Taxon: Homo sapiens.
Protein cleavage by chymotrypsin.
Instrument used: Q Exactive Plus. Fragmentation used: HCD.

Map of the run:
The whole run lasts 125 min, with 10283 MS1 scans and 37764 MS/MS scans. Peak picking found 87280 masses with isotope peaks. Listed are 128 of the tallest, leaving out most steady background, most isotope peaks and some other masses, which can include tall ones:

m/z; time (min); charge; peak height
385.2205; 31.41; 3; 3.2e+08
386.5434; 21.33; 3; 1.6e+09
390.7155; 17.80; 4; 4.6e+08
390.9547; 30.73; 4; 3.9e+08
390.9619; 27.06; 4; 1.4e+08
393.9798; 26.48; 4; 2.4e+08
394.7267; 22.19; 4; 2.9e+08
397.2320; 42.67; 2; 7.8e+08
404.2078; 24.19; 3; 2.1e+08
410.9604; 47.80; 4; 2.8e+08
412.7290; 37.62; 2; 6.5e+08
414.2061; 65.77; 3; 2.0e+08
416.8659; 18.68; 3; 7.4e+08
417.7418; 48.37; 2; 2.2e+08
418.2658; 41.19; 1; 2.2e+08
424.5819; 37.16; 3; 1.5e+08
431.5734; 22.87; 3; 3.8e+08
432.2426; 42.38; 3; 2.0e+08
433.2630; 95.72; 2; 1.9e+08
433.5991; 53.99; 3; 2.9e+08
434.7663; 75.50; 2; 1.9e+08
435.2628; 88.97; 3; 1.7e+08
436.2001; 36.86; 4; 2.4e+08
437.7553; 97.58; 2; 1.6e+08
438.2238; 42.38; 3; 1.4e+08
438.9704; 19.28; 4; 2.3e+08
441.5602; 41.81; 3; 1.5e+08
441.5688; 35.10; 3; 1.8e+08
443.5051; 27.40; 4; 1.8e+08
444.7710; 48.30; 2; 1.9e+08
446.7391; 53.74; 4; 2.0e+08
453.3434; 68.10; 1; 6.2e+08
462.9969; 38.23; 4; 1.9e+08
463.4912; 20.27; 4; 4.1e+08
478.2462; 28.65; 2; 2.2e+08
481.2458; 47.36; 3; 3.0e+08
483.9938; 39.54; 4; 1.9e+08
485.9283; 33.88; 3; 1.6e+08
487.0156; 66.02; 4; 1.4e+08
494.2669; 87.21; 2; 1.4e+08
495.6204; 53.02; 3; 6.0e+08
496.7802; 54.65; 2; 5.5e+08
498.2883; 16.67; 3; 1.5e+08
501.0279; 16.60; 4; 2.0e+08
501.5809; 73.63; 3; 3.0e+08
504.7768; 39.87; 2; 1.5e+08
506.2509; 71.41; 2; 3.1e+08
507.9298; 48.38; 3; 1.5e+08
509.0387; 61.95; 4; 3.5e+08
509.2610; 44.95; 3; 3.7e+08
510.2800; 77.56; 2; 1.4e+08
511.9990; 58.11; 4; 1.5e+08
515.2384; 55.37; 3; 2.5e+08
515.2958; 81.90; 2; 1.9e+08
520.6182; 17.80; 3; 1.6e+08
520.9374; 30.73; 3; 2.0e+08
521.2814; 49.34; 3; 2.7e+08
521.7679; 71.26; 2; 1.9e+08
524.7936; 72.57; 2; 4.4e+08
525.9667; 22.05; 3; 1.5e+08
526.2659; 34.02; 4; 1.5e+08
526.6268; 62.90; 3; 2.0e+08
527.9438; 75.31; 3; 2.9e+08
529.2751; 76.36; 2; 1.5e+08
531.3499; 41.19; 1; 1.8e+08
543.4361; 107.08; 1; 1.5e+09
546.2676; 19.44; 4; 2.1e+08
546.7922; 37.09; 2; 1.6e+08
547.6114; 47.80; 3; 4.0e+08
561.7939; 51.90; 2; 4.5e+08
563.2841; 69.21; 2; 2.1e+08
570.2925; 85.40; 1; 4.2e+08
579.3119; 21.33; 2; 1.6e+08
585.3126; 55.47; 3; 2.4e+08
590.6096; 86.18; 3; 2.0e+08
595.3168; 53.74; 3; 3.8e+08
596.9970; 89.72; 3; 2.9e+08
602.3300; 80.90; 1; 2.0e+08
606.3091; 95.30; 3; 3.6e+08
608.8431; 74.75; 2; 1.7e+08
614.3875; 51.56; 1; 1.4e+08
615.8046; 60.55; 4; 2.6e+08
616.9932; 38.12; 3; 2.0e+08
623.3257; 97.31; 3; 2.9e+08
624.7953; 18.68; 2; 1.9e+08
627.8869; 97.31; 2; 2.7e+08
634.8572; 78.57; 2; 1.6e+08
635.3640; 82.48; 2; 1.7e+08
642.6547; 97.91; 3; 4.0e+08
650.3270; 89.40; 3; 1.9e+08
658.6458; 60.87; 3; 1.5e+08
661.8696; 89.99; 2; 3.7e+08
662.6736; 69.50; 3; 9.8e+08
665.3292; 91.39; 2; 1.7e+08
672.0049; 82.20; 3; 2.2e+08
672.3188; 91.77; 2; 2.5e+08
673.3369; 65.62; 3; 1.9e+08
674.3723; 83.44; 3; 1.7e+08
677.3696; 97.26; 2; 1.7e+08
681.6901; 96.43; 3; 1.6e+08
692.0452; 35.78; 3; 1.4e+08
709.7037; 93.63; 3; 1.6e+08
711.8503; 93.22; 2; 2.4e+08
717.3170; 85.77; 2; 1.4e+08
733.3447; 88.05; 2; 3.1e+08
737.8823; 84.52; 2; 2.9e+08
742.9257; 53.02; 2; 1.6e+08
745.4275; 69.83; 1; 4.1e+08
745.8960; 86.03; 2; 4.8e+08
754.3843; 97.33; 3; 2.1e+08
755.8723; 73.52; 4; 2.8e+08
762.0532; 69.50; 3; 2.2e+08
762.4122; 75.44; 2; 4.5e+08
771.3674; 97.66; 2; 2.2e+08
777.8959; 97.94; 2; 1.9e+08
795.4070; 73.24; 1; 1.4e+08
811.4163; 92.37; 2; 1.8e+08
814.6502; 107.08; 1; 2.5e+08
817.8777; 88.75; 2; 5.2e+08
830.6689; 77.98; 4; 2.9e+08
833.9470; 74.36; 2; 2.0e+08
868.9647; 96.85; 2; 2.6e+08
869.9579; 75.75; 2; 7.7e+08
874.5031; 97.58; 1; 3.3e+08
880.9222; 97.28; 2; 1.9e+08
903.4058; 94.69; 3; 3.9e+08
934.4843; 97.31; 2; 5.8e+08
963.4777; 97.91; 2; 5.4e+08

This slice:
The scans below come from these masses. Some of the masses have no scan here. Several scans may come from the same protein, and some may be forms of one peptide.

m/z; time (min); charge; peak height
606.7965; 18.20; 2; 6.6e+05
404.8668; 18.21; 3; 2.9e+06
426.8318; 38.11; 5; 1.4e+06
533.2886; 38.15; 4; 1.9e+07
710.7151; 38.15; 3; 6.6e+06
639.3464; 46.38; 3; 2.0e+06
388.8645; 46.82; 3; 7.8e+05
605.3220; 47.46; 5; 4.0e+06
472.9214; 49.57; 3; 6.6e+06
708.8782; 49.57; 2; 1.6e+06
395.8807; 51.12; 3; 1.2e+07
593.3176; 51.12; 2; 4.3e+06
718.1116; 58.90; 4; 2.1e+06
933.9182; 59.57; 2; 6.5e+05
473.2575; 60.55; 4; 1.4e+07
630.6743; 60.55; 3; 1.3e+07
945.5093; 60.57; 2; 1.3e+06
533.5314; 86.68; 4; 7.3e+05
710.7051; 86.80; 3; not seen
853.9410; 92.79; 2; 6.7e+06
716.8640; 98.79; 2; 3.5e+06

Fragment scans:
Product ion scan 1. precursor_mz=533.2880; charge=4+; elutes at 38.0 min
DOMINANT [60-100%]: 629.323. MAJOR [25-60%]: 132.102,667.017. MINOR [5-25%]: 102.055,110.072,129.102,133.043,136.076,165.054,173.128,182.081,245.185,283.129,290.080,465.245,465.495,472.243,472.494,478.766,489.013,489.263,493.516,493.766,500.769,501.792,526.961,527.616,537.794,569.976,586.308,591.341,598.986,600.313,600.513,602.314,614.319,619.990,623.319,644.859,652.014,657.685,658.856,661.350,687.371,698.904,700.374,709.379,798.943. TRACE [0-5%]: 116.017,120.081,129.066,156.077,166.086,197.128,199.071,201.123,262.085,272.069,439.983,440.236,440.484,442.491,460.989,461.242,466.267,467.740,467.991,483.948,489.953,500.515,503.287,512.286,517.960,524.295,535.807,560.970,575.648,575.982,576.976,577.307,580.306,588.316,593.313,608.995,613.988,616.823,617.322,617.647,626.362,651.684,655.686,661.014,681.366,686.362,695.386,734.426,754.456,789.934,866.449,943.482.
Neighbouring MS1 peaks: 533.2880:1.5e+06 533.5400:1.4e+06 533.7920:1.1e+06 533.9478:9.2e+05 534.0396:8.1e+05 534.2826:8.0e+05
Candidate: SERIRGTVGPKSKAEC[Carbamidomethyl]EIL
Chance of being right: 90%
Runners-up: none close
Peaks accounted for:
629.323: b17+++
132.102: y1
667.017: b18+++
586.308: b16+++
478.766: b9++
798.943: b15++
102.055: immonium E
245.185: y2
133.043: immonium C(cam)
591.341: b11++
698.904: b13++
489.953: b14+++
734.426: b14++
943.482: b17++
466.267: b13+++
199.071: b2-H2O
789.934: b15-H2O++

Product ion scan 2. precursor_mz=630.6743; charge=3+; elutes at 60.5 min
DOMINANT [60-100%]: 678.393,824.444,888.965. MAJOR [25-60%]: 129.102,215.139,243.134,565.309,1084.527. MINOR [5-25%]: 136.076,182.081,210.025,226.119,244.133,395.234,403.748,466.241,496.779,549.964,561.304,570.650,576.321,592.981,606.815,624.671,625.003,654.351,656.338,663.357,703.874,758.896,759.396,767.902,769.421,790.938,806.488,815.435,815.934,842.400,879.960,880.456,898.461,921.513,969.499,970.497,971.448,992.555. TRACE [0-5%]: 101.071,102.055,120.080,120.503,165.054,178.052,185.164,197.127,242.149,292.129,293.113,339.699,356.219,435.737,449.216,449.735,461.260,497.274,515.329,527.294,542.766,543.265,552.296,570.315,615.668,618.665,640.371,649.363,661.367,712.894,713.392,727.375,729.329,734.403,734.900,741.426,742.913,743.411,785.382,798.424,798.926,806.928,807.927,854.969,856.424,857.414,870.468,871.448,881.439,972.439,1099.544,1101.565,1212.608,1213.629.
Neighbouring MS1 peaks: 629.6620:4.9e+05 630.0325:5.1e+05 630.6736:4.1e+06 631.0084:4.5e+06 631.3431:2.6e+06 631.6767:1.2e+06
Candidate: IELQREEADKLVRQY
Chance of being right: 99%
Runners-up: none close
Peaks accounted for:
824.444: y13++
888.965: y14++
678.393: y5
215.139: a2
565.309: y4
243.134: b2
1084.527: b9
806.488: y6
403.748: y6++
767.902: y12++
466.241: y3
898.461: b7
880.456: b7-H2O
625.003: parent-NH3+++
663.357: b11++
549.964: y13+++
815.934: y13-NH3++
879.960: y14-H2O++
970.497: b8 iso1
624.671: parent-H2O+++
921.513: y7
969.499: b8
496.779: y8++
592.981: y14+++
654.351: b11-H2O++
703.874: y11++
769.421: b6
136.076: immonium Y
561.304: y9++
395.234: y6-NH3++
759.396: y12-NH3++
992.555: y8
815.435: y13-H2O++
790.938: b13++
182.081: y1
606.815: b10++
758.896: y12-H2O++
461.260: y7++
102.055: immonium E
292.129: y2-H2O
881.439: b7-NH3
449.735: b7++
870.468: a7
640.371: b5
713.392: b12++ iso1
552.296: y9-H2O++
339.699: y5++
101.071: immonium Q
293.113: y2-NH3
661.367: y5-NH3
854.969: b14++
543.265: b9++ iso1
242.149: internal LQ
356.219: b3
741.426: a6
712.894: b12++
542.766: b9++
449.216: y3-NH3
527.294: internal ELQR

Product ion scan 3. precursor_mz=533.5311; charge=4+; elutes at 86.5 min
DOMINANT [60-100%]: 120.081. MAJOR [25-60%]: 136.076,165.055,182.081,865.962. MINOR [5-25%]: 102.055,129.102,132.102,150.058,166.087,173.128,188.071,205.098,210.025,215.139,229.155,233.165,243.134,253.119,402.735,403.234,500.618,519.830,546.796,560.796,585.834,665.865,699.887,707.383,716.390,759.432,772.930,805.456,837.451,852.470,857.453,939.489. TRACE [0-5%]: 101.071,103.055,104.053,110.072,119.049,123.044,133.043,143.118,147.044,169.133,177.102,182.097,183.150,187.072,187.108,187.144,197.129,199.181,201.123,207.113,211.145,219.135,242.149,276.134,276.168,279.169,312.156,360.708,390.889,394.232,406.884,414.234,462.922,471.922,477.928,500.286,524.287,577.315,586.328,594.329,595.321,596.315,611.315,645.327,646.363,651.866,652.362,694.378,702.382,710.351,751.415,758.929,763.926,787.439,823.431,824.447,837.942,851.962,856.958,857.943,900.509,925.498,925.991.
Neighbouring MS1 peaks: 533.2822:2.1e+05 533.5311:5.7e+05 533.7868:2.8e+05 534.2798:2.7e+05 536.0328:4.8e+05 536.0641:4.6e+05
Candidate: KVARDRSSGYPLTIEGFAY as its M+1 isotope
Chance of being right: 99%
Runners-up: none close
Peaks accounted for:
120.081: immonium F
182.081: y1
865.962: b16++
136.076: immonium Y
707.383: b13-H2O++
560.796: b10++
716.390: b13++
665.865: b12++
772.930: b14++
253.119: y2
215.139: internal LT
837.451: b15++
205.098: internal GF
939.489: b17++
102.055: immonium E
243.134: internal IE
857.453: b16-NH3++
187.144: internal LT-CO
763.926: b14-H2O++
177.102: internal GF-CO
197.129: internal LT-H2O
211.145: b2-NH3
856.958: b16-H2O++
187.072: internal EG
477.928: b13+++
276.134: internal GFA
900.509: b8

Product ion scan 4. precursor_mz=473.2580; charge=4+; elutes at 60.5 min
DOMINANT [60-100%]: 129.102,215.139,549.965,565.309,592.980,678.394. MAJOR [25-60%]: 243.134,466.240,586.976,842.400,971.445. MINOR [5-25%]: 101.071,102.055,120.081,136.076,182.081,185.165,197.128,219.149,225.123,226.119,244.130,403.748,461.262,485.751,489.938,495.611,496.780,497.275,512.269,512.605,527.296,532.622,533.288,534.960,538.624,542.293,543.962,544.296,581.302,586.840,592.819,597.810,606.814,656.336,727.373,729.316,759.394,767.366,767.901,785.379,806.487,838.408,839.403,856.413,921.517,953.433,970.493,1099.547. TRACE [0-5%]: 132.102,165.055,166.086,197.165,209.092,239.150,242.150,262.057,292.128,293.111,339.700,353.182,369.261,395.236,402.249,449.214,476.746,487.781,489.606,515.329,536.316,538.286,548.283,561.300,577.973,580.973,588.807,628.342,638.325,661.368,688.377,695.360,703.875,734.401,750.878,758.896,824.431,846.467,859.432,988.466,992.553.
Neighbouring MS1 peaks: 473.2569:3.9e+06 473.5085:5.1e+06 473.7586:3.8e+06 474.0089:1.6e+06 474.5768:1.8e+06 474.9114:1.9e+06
Same neutral mass as scan 2, at another charge and at about the same time. The peaks in common include that scan's y7++, y8, y8++, y9++, y11++, y12++, y13+++ and y14+++.
Candidate: IELQREEADKLVRQY
Chance of being right: 99%
Runners-up: none close
Peaks accounted for:
565.309: y4
678.394: y5
592.980: y14+++
215.139: a2
549.965: y13+++
243.134: b2
466.240: y3
403.748: y6++
767.901: y12++
102.055: immonium E
136.076: immonium Y
806.487: y6
597.810: b10-H2O++
244.130: internal DK
606.814: b10++
496.780: y8++
182.081: y1
921.517: y7
512.605: y12+++ iso1
512.269: y12+++
527.296: internal ELQR
759.394: y12-NH3++
461.262: y7++
225.123: b2-H2O
101.071: immonium Q
395.236: y6-NH3++
339.700: y5++
703.875: y11++
561.300: y9++
695.360: y11-NH3++
293.111: y2-NH3
449.214: y3-NH3
369.261: internal LVR
992.553: y8
758.896: y12-H2O++
242.150: internal LQ
292.128: y2-H2O
661.368: y5-NH3
548.283: y4-NH3

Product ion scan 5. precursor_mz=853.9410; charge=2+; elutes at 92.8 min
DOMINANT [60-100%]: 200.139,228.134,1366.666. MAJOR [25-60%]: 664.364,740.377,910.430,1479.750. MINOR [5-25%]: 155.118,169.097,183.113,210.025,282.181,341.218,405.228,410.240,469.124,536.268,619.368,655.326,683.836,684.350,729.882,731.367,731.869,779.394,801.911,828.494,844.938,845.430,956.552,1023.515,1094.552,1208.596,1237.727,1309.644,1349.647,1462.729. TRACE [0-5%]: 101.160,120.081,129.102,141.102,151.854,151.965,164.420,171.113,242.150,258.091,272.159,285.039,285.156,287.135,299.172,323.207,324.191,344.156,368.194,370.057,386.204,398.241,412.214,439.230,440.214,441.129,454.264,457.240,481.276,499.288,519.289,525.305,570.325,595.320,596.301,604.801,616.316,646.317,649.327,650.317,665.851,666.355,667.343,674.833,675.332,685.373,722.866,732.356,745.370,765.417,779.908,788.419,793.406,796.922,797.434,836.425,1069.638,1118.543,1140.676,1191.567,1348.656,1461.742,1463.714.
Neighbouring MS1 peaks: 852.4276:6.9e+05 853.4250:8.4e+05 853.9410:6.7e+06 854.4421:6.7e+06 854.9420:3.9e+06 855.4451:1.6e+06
Candidate: NILGTNAIMDKMRVM
Chance of being right: 99%
Runners-up: none close
Peaks accounted for:
200.139: a2
228.134: b2
1366.666: y12
740.377: y13++
1479.750: y13
910.430: y7
664.364: y5
1023.515: y8
1208.596: y10
341.218: b3
683.836: y12++
1094.552: y9
779.394: y6
1309.644: y11
536.268: y4
845.430: parent-NH3++
1349.647: y12-NH3
731.869: y13-NH3++
731.367: y13-H2O++
405.228: y3
729.882: b13++
655.326: y11++
1462.729: y13-NH3
844.938: parent-H2O++
796.922: y14++
667.343: b7-NH3
1348.656: y12-H2O
398.241: b4
344.156: internal GTNA
666.355: b7-H2O
604.801: y10++
386.204: internal LGTN
1191.567: y10-NH3
323.207: b3-H2O
675.332: y12-H2O++ iso1
674.833: y12-H2O++
499.288: b5
272.159: internal LGT
1461.742: y13-H2O
595.320: b6-H2O
481.276: b5-H2O
324.191: b3-NH3
646.317: y11-H2O++
171.113: internal LG
596.301: b6-NH3
287.135: internal TNA
299.172: internal NAI

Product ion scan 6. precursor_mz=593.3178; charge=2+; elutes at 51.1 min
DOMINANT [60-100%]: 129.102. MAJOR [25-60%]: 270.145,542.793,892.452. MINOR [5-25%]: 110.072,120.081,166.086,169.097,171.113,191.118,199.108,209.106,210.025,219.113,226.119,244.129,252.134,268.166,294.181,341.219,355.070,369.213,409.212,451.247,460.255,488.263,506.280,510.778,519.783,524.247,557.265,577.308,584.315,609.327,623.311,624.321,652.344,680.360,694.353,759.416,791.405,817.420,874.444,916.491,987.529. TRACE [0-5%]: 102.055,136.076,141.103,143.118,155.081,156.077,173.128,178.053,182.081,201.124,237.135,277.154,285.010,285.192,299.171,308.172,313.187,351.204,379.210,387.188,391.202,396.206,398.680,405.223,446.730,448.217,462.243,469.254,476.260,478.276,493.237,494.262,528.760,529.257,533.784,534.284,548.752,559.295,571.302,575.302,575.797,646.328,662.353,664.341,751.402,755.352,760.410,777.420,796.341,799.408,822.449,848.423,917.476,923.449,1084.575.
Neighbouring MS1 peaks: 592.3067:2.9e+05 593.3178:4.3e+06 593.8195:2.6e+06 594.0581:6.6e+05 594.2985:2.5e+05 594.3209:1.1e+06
Candidate: TPAVHASLDKF
Chance of being right: 99%
Runners-up: none close
Peaks accounted for:
270.145: b3
892.452: b9
542.793: y10++
120.081: immonium F
817.420: y7
294.181: y2
199.108: b2
171.113: a2
244.129: internal DK
110.072: immonium H
680.360: y6
409.212: y3
166.086: y1
341.219: a4
987.529: y9
369.213: b4
584.315: parent-H2O++
577.308: b6
916.491: y8
169.097: internal PA
488.263: b5-H2O
252.134: b3-H2O
609.327: y5
759.416: b8-H2O
874.444: b9-H2O
268.166: internal PAV
510.778: b10++
201.124: internal SL
237.135: internal VH
664.341: b7
308.172: internal AVH
494.262: y9++
476.260: internal PAVHA
446.730: b9++
173.128: internal SL-CO
646.328: b7-H2O
799.408: y7-H2O
405.223: internal PAVH
534.284: y10-NH3++
777.420: b8
559.295: b6-H2O
533.784: y10-H2O++
141.103: internal PA-CO
391.202: y3-H2O
387.188: internal ASLD
1084.575: y10
351.204: b4-H2O
277.154: y2-NH3
379.210: internal AVHA
662.353: y6-H2O

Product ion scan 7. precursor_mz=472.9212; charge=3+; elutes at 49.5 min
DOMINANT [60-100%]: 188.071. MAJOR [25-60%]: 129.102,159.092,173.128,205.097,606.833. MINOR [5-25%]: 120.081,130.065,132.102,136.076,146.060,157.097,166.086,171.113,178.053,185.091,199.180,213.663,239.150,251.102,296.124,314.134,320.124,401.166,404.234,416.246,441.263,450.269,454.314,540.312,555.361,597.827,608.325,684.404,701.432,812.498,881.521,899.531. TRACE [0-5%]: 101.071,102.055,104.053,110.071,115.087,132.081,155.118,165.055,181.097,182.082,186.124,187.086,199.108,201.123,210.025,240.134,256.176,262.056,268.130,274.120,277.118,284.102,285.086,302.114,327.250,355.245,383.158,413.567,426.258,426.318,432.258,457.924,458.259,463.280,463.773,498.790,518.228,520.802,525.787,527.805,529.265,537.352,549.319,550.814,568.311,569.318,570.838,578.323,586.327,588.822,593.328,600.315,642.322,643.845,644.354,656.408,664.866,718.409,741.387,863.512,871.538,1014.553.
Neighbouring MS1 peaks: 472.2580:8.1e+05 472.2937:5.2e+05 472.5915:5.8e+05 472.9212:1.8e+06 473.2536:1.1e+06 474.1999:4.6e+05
Candidate: VRVVTEKSPTDW
Chance of being right: 99%
Runners-up: none close
Peaks accounted for:
205.097: y1
159.092: immonium W
606.833: b11++
812.498: b7
684.404: b6
314.134: internal PTD
120.081: b2-NH3++
454.314: b4
320.124: y2
899.531: b8
450.269: b8++
597.827: b11-H2O++
296.124: internal PTD-H2O
441.263: b8-H2O++
881.521: b8-H2O
239.150: b2-NH3
401.166: internal SPTD
540.312: b10-H2O++
555.361: b5
256.176: b2
355.245: b3
302.114: y2-H2O
871.538: a8
656.408: a6
518.228: y4
102.055: immonium E
549.319: b10++
537.352: b5-H2O
187.086: y1-H2O
426.318: a4
327.250: a3
458.259: internal VTEK
498.790: b9++

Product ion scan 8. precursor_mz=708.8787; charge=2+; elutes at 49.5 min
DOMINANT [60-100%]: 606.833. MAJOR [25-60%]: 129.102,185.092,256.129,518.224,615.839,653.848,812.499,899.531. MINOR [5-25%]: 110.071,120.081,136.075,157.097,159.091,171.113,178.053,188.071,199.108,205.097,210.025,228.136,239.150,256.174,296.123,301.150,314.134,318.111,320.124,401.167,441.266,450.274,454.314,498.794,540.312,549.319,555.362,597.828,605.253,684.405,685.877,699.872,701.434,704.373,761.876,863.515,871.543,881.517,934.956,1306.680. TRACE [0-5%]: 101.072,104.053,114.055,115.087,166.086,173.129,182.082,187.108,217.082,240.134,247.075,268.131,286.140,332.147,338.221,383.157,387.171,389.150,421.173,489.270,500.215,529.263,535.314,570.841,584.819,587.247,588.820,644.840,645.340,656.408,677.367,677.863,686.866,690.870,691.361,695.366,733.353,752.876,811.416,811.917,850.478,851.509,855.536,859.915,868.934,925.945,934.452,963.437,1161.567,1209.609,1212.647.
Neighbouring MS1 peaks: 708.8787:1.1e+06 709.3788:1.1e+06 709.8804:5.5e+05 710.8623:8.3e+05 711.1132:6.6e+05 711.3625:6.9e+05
The same neutral mass as scan 7, at another charge and at about the same time. The peaks in common include that scan's b8, b8++, b9++, b10++, b11++, y1, y2 and y4.
Candidate: VRVVTEKSPTDW
Chance of being right: 99%
Runners-up: none close
Peaks accounted for:
606.833: b11++
518.224: y4
812.499: b7
899.531: b8
185.092: internal SP
699.872: parent-H2O++
881.517: b8-H2O
314.134: internal PTD
597.828: b11-H2O++
684.405: b6
320.124: y2
549.319: b10++
605.253: y5
401.167: internal SPTD
199.108: internal PT
239.150: b2-NH3
540.312: b10-H2O++
205.097: y1
454.314: b4
171.113: internal PT-CO
450.274: b8++
441.266: b8-H2O++
498.794: b9++
159.091: immonium W
256.174: b2
296.123: internal PTD-H2O
157.097: internal SP-CO
555.362: b5
733.353: y6
1212.647: b11
587.247: y5-H2O
500.215: y4-H2O
963.437: y8
421.173: y3
217.082: internal TD
338.221: b3-NH3
268.131: internal SPT-H2O
286.140: internal SPT
1161.567: y10
656.408: a6

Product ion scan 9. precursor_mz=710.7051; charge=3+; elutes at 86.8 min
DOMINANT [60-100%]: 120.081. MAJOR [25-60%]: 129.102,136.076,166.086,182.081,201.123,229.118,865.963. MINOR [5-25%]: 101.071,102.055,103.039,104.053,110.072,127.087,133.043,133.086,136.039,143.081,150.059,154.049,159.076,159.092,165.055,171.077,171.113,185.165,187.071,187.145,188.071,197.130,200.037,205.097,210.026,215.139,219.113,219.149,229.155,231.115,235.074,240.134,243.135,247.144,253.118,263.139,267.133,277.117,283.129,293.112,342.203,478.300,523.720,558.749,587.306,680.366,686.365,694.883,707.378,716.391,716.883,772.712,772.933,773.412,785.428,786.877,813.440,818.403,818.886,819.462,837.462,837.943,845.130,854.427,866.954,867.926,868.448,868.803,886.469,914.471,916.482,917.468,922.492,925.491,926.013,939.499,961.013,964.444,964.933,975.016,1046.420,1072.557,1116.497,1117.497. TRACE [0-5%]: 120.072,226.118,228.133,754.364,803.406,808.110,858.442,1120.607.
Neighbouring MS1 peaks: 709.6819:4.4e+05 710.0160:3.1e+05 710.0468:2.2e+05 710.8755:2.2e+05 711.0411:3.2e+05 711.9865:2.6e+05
Candidate: KVARDRSSGYPLTIEGFAY
Chance of being right: 90%
Runners-up: none close
Peaks accounted for:
120.081: immonium F
865.963: b16++
182.081: y1
136.076: immonium Y
219.149: b4-H2O++
939.499: b17++
253.118: y2
102.055: immonium E
716.391: b13++
975.016: b18++
837.462: b15++
772.933: b14++
707.378: b13-H2O++

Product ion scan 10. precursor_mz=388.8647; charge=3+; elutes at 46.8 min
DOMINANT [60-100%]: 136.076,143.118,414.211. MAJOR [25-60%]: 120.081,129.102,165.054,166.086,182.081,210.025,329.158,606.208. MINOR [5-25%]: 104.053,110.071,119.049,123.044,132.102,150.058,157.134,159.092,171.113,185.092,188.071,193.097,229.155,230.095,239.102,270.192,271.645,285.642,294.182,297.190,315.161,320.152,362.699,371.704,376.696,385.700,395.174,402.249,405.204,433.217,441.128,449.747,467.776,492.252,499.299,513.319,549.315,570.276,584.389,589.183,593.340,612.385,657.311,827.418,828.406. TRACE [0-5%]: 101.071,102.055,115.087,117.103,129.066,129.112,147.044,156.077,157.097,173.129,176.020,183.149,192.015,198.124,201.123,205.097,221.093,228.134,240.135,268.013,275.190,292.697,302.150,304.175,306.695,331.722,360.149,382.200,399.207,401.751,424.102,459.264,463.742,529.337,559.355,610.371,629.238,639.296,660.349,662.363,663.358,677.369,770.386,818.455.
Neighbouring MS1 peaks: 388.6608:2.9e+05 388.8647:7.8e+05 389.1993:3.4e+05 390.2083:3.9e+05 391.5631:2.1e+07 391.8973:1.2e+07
Candidate: RFEHSLGVGY
Chance of being right: 90%
Runners-up: none close
Peaks accounted for:
136.076: immonium Y
143.118: internal LG-CO
414.211: b7++
182.081: y1
129.102: internal GV-CO
120.081: immonium F
329.158: b5++
239.102: y2
285.642: b4++
827.418: b7
110.071: immonium H
320.152: b5-H2O++
657.311: b5
570.276: b4
385.700: b6++
171.113: internal LG
376.696: b6-H2O++
405.204: b7-H2O++
492.252: b9++
433.217: b3
463.742: b8++
639.296: b5-H2O
173.129: internal SL-CO
157.097: internal GV
221.093: y2-H2O
201.123: internal SL
102.055: immonium E
129.112: a1
304.175: b2
770.386: b6

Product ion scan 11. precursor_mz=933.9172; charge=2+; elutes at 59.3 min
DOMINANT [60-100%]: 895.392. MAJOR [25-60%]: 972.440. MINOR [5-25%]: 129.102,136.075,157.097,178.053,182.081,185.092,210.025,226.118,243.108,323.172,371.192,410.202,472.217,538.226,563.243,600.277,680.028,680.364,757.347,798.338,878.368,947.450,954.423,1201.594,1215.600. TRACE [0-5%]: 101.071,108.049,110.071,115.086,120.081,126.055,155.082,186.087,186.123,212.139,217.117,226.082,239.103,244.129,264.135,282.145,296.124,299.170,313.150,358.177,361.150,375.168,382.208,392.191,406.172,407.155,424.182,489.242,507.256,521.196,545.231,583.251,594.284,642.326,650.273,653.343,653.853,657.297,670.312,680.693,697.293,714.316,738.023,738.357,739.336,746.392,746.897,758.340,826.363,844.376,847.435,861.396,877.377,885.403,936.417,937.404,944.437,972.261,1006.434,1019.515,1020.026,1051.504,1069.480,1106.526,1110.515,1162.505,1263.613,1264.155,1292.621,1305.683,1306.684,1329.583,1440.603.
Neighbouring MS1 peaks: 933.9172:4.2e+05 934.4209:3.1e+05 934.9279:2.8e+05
Candidate: SPPQPSYSQPPYNQGGY
Chance of being right: 99%
Runners-up: none close
Peaks accounted for:
895.392: y8
972.440: b9
410.202: b4
323.172: internal PPQ
954.423: b9-H2O
600.277: internal PPYNQ
185.092: b2
878.368: y8-NH3
157.097: a2
182.081: y1
798.338: y7
136.075: immonium Y
757.347: b7
472.217: internal PPYN
226.118: internal PQ
243.108: internal NQ
563.243: internal PSYSQ
538.226: y5
406.172: y4-H2O
507.256: b5
657.297: internal PPYNQG
489.242: b5-H2O
424.182: y4
739.336: b7-H2O
282.145: b3
382.208: a4
239.103: y2
844.376: b8
392.191: b4-H2O
375.168: internal PYN
358.177: internal PPY
594.284: b6
1069.480: b10
296.124: y3
521.196: y5-NH3
101.071: immonium Q
186.087: internal QG
826.363: b8-H2O
313.150: internal QPS
1006.434: y9-NH3
1440.603: y13-NH3
264.135: b3-H2O
407.155: y4-NH3

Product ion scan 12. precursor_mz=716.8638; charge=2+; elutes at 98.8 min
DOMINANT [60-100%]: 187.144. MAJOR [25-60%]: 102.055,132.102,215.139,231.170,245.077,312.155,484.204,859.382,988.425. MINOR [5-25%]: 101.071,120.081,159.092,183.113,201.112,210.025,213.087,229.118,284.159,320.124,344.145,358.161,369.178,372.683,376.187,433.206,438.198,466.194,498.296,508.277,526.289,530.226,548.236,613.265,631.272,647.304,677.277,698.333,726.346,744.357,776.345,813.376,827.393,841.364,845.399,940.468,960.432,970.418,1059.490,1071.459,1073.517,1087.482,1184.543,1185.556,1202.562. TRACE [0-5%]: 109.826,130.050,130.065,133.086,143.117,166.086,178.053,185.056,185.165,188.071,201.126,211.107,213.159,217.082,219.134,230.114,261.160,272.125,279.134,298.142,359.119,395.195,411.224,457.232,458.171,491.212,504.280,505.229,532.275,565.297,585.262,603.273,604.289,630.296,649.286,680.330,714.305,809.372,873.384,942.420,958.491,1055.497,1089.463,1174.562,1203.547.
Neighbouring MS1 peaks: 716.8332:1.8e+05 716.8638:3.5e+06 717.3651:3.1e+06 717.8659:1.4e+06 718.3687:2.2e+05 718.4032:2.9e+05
Candidate: TLPDVGDFLDEVL
Chance of being right: 99%
Runners-up: none close
Peaks accounted for:
187.144: a2
484.204: internal PDVGD
231.170: y2
132.102: y1
215.139: b2
102.055: immonium E
312.155: internal PDV
631.272: internal PDVGDF
120.081: immonium F
827.393: b8-H2O
358.161: internal LDE
845.399: b8
1073.517: b10
376.187: internal DFL
526.289: b5
344.145: internal DEV
1202.562: b11
508.277: b5-H2O
320.124: internal GDF
698.333: b7
1185.556: b11-H2O iso1
1184.543: b11-H2O
433.206: internal GDFL
498.296: a5
369.178: internal PDVG
940.468: b9-H2O
505.229: internal FLDE
491.212: internal DFLD
1055.497: b10-H2O
958.491: b9
457.232: y4-H2O
272.125: internal DVG
680.330: b7-H2O
565.297: b6-H2O
213.159: y2-H2O
1174.562: a11

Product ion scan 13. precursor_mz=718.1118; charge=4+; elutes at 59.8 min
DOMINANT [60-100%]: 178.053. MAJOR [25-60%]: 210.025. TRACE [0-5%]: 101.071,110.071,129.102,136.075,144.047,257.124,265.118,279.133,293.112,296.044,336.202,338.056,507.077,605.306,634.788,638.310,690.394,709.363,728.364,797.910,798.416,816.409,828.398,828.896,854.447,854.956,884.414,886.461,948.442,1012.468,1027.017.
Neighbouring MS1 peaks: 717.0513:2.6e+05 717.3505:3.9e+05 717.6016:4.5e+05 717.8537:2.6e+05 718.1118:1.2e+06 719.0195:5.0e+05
Candidate: YEQPPLVQQQGAGSEHIDHHIQGQGL as its M+3 isotope
Chance of being right: 55%
Runners-up: another sequence or form (45%)
Peaks accounted for:
101.071: immonium Q
136.075: immonium Y
828.896: y16++ iso1
110.071: immonium H
828.398: y16++
293.112: b2
728.364: b6
265.118: a2

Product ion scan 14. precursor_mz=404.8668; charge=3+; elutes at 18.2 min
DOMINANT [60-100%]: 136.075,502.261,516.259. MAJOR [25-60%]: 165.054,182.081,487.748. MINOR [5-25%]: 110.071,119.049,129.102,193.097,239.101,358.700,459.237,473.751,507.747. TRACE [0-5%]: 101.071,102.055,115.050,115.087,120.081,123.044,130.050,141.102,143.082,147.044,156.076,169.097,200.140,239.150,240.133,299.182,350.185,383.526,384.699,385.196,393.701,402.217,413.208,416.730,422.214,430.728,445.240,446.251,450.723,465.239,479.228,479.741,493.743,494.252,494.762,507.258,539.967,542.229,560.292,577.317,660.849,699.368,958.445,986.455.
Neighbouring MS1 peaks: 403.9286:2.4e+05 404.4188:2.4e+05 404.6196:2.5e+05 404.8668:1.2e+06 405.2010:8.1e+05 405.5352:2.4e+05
Candidate: R[Dimethyl]GGFNRSGGGGY
Chance of being right: 85%
Runners-up: another sequence or form (15%)
Peaks accounted for:
516.259: b11++
136.075: immonium Y
182.081: y1
487.748: b10++
239.101: y2
459.237: b9++
358.700: b6++
507.747: b11-NH3++
120.081: immonium F
450.723: b9-NH3++
560.292: b5
299.182: b3
699.368: b6-NH3
393.701: b7-NH3++
446.251: b4
430.728: b8++
402.217: b7++
507.258: b11-H2O++
422.214: b8-NH3++
350.185: b6-NH3++
115.050: internal GG

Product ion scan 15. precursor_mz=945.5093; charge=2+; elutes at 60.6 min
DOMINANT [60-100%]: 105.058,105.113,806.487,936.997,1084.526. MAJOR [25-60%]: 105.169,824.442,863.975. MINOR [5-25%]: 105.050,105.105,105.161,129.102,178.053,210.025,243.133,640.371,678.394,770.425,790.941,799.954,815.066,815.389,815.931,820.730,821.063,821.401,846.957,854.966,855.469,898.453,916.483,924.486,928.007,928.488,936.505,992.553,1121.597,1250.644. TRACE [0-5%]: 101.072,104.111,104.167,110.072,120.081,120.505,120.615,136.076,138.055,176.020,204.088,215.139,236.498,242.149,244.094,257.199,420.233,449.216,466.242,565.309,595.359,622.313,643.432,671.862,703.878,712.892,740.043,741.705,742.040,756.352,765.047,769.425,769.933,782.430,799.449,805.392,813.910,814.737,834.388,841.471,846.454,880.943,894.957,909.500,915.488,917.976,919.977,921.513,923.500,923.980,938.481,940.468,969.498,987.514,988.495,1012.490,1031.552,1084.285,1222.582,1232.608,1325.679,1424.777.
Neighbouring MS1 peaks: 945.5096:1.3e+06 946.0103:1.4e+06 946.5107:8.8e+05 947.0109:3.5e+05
Same neutral mass as scan 4, at another charge and at about the same time. Recurring here: that scan's b2, y3, y4, y5, y6, y7, y8 and y11++.
Candidate: IELQREEADKLVRQY
Chance of being right: 99%
Runners-up: none close
Peaks accounted for:
806.487: y6
1084.526: b9
936.997: parent-NH3++
824.442: y13++
790.941: b13++
936.505: parent-H2O++
855.469: b14++ iso1
992.553: y8
898.453: b7
854.966: b14++
243.133: b2
1250.644: y10
640.371: b5
815.931: y13-NH3++
1121.597: y9
846.957: b14-NH3++ iso1
678.394: y5
466.242: y3
921.513: y7
782.430: b13-NH3++
969.498: b8
565.309: y4
136.076: immonium Y
449.216: y3-NH3
769.425: b6
712.892: b12++
1424.777: b12
846.454: b14-NH3++
242.149: internal LQ
215.139: a2
101.072: immonium Q
703.878: y11++

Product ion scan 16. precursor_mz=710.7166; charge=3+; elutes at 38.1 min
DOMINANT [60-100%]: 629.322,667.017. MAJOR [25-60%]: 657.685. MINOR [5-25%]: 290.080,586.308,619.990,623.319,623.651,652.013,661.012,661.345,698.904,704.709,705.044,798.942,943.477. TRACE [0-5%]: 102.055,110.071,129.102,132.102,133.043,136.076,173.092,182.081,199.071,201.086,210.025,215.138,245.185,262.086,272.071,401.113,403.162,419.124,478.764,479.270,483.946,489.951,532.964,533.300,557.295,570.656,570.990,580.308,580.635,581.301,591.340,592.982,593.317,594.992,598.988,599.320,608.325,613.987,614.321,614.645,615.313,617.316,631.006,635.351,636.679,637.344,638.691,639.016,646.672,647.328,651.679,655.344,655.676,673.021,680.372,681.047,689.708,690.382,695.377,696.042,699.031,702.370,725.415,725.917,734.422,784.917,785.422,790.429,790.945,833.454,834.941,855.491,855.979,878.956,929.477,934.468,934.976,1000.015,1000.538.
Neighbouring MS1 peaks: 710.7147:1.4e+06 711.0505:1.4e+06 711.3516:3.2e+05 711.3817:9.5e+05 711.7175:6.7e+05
The same neutral mass as scan 1, in a different charge state and at about the same time. Recurring here: that scan's b9++, b11++, b13++, b14++, b15++, b17++, y1 and y2.
Candidate: SERIRGTVGPKSKAEC[Carbamidomethyl]EIL
Chance of being right: 90%
Runners-up: none close
Peaks accounted for:
943.477: b17++
705.044: parent-NH3+++
798.942: b15++
704.709: parent-H2O+++
698.904: b13++
245.185: y2
591.340: b11++
734.422: b14++
878.956: b16++
132.102: y1
934.976: b17-H2O++ iso1
1000.015: b18++
638.691: y17+++
725.917: b14-H2O++ iso1
790.429: b15-NH3++
133.043: immonium C(cam)
934.468: b17-H2O++
725.415: b14-H2O++
478.764: b9++
199.071: b2-H2O
102.055: immonium E

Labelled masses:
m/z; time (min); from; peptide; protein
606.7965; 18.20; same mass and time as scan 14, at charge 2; R[Dimethyl]GGFNRSGGGGY; HNRNPUL1
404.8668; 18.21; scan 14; R[Dimethyl]GGFNRSGGGGY; HNRNPUL1
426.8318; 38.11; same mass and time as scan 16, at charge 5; SERIRGTVGPKSKAEC[Carbamidomethyl]EIL; HNRNPUL1
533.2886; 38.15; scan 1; SERIRGTVGPKSKAEC[Carbamidomethyl]EIL; HNRNPUL1
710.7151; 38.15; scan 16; SERIRGTVGPKSKAEC[Carbamidomethyl]EIL; HNRNPUL1
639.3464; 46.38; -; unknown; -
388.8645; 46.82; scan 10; RFEHSLGVGY; -
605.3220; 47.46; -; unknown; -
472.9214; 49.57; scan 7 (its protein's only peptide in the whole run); VRVVTEKSPTDW; DBNL (rests on one peptide)
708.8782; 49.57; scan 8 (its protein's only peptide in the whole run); VRVVTEKSPTDW; DBNL (rests on one peptide)
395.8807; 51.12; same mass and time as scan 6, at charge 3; TPAVHASLDKF; HBA1 (or a close relative)
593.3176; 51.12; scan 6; TPAVHASLDKF; HBA1 (or a close relative)
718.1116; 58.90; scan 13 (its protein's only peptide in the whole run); YEQPPLVQQQGAGSEHIDHHIQGQGL as its M+3 isotope (uncertain); DBNL, if the peptide is right (rests on one peptide)
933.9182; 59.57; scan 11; SPPQPSYSQPPYNQGGY; HNRNPUL1
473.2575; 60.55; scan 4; IELQREEADKLVRQY; HNRNPUL1
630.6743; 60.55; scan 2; IELQREEADKLVRQY; HNRNPUL1
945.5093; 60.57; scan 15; IELQREEADKLVRQY; HNRNPUL1
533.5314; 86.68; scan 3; KVARDRSSGYPLTIEGFAY as its M+1 isotope; HNRNPUL1
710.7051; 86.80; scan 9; KVARDRSSGYPLTIEGFAY; HNRNPUL1
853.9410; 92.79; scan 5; NILGTNAIMDKMRVM; HNRNPUL1
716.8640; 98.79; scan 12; TLPDVGDFLDEVL; HNRNPUL1

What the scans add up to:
- Scans 1, 2, 3, 4, 5, 9, 11, 12, 14, 15 and 16: 7 peptides of Heterogeneous nuclear ribonucleoprotein U-like protein 1 (HNRNPUL1, Q9BUJ2). These scans cover residues 223-241, 406-424, 451-465, 566-578, 580-594, 656-667 and 751-767 of its 856 residues.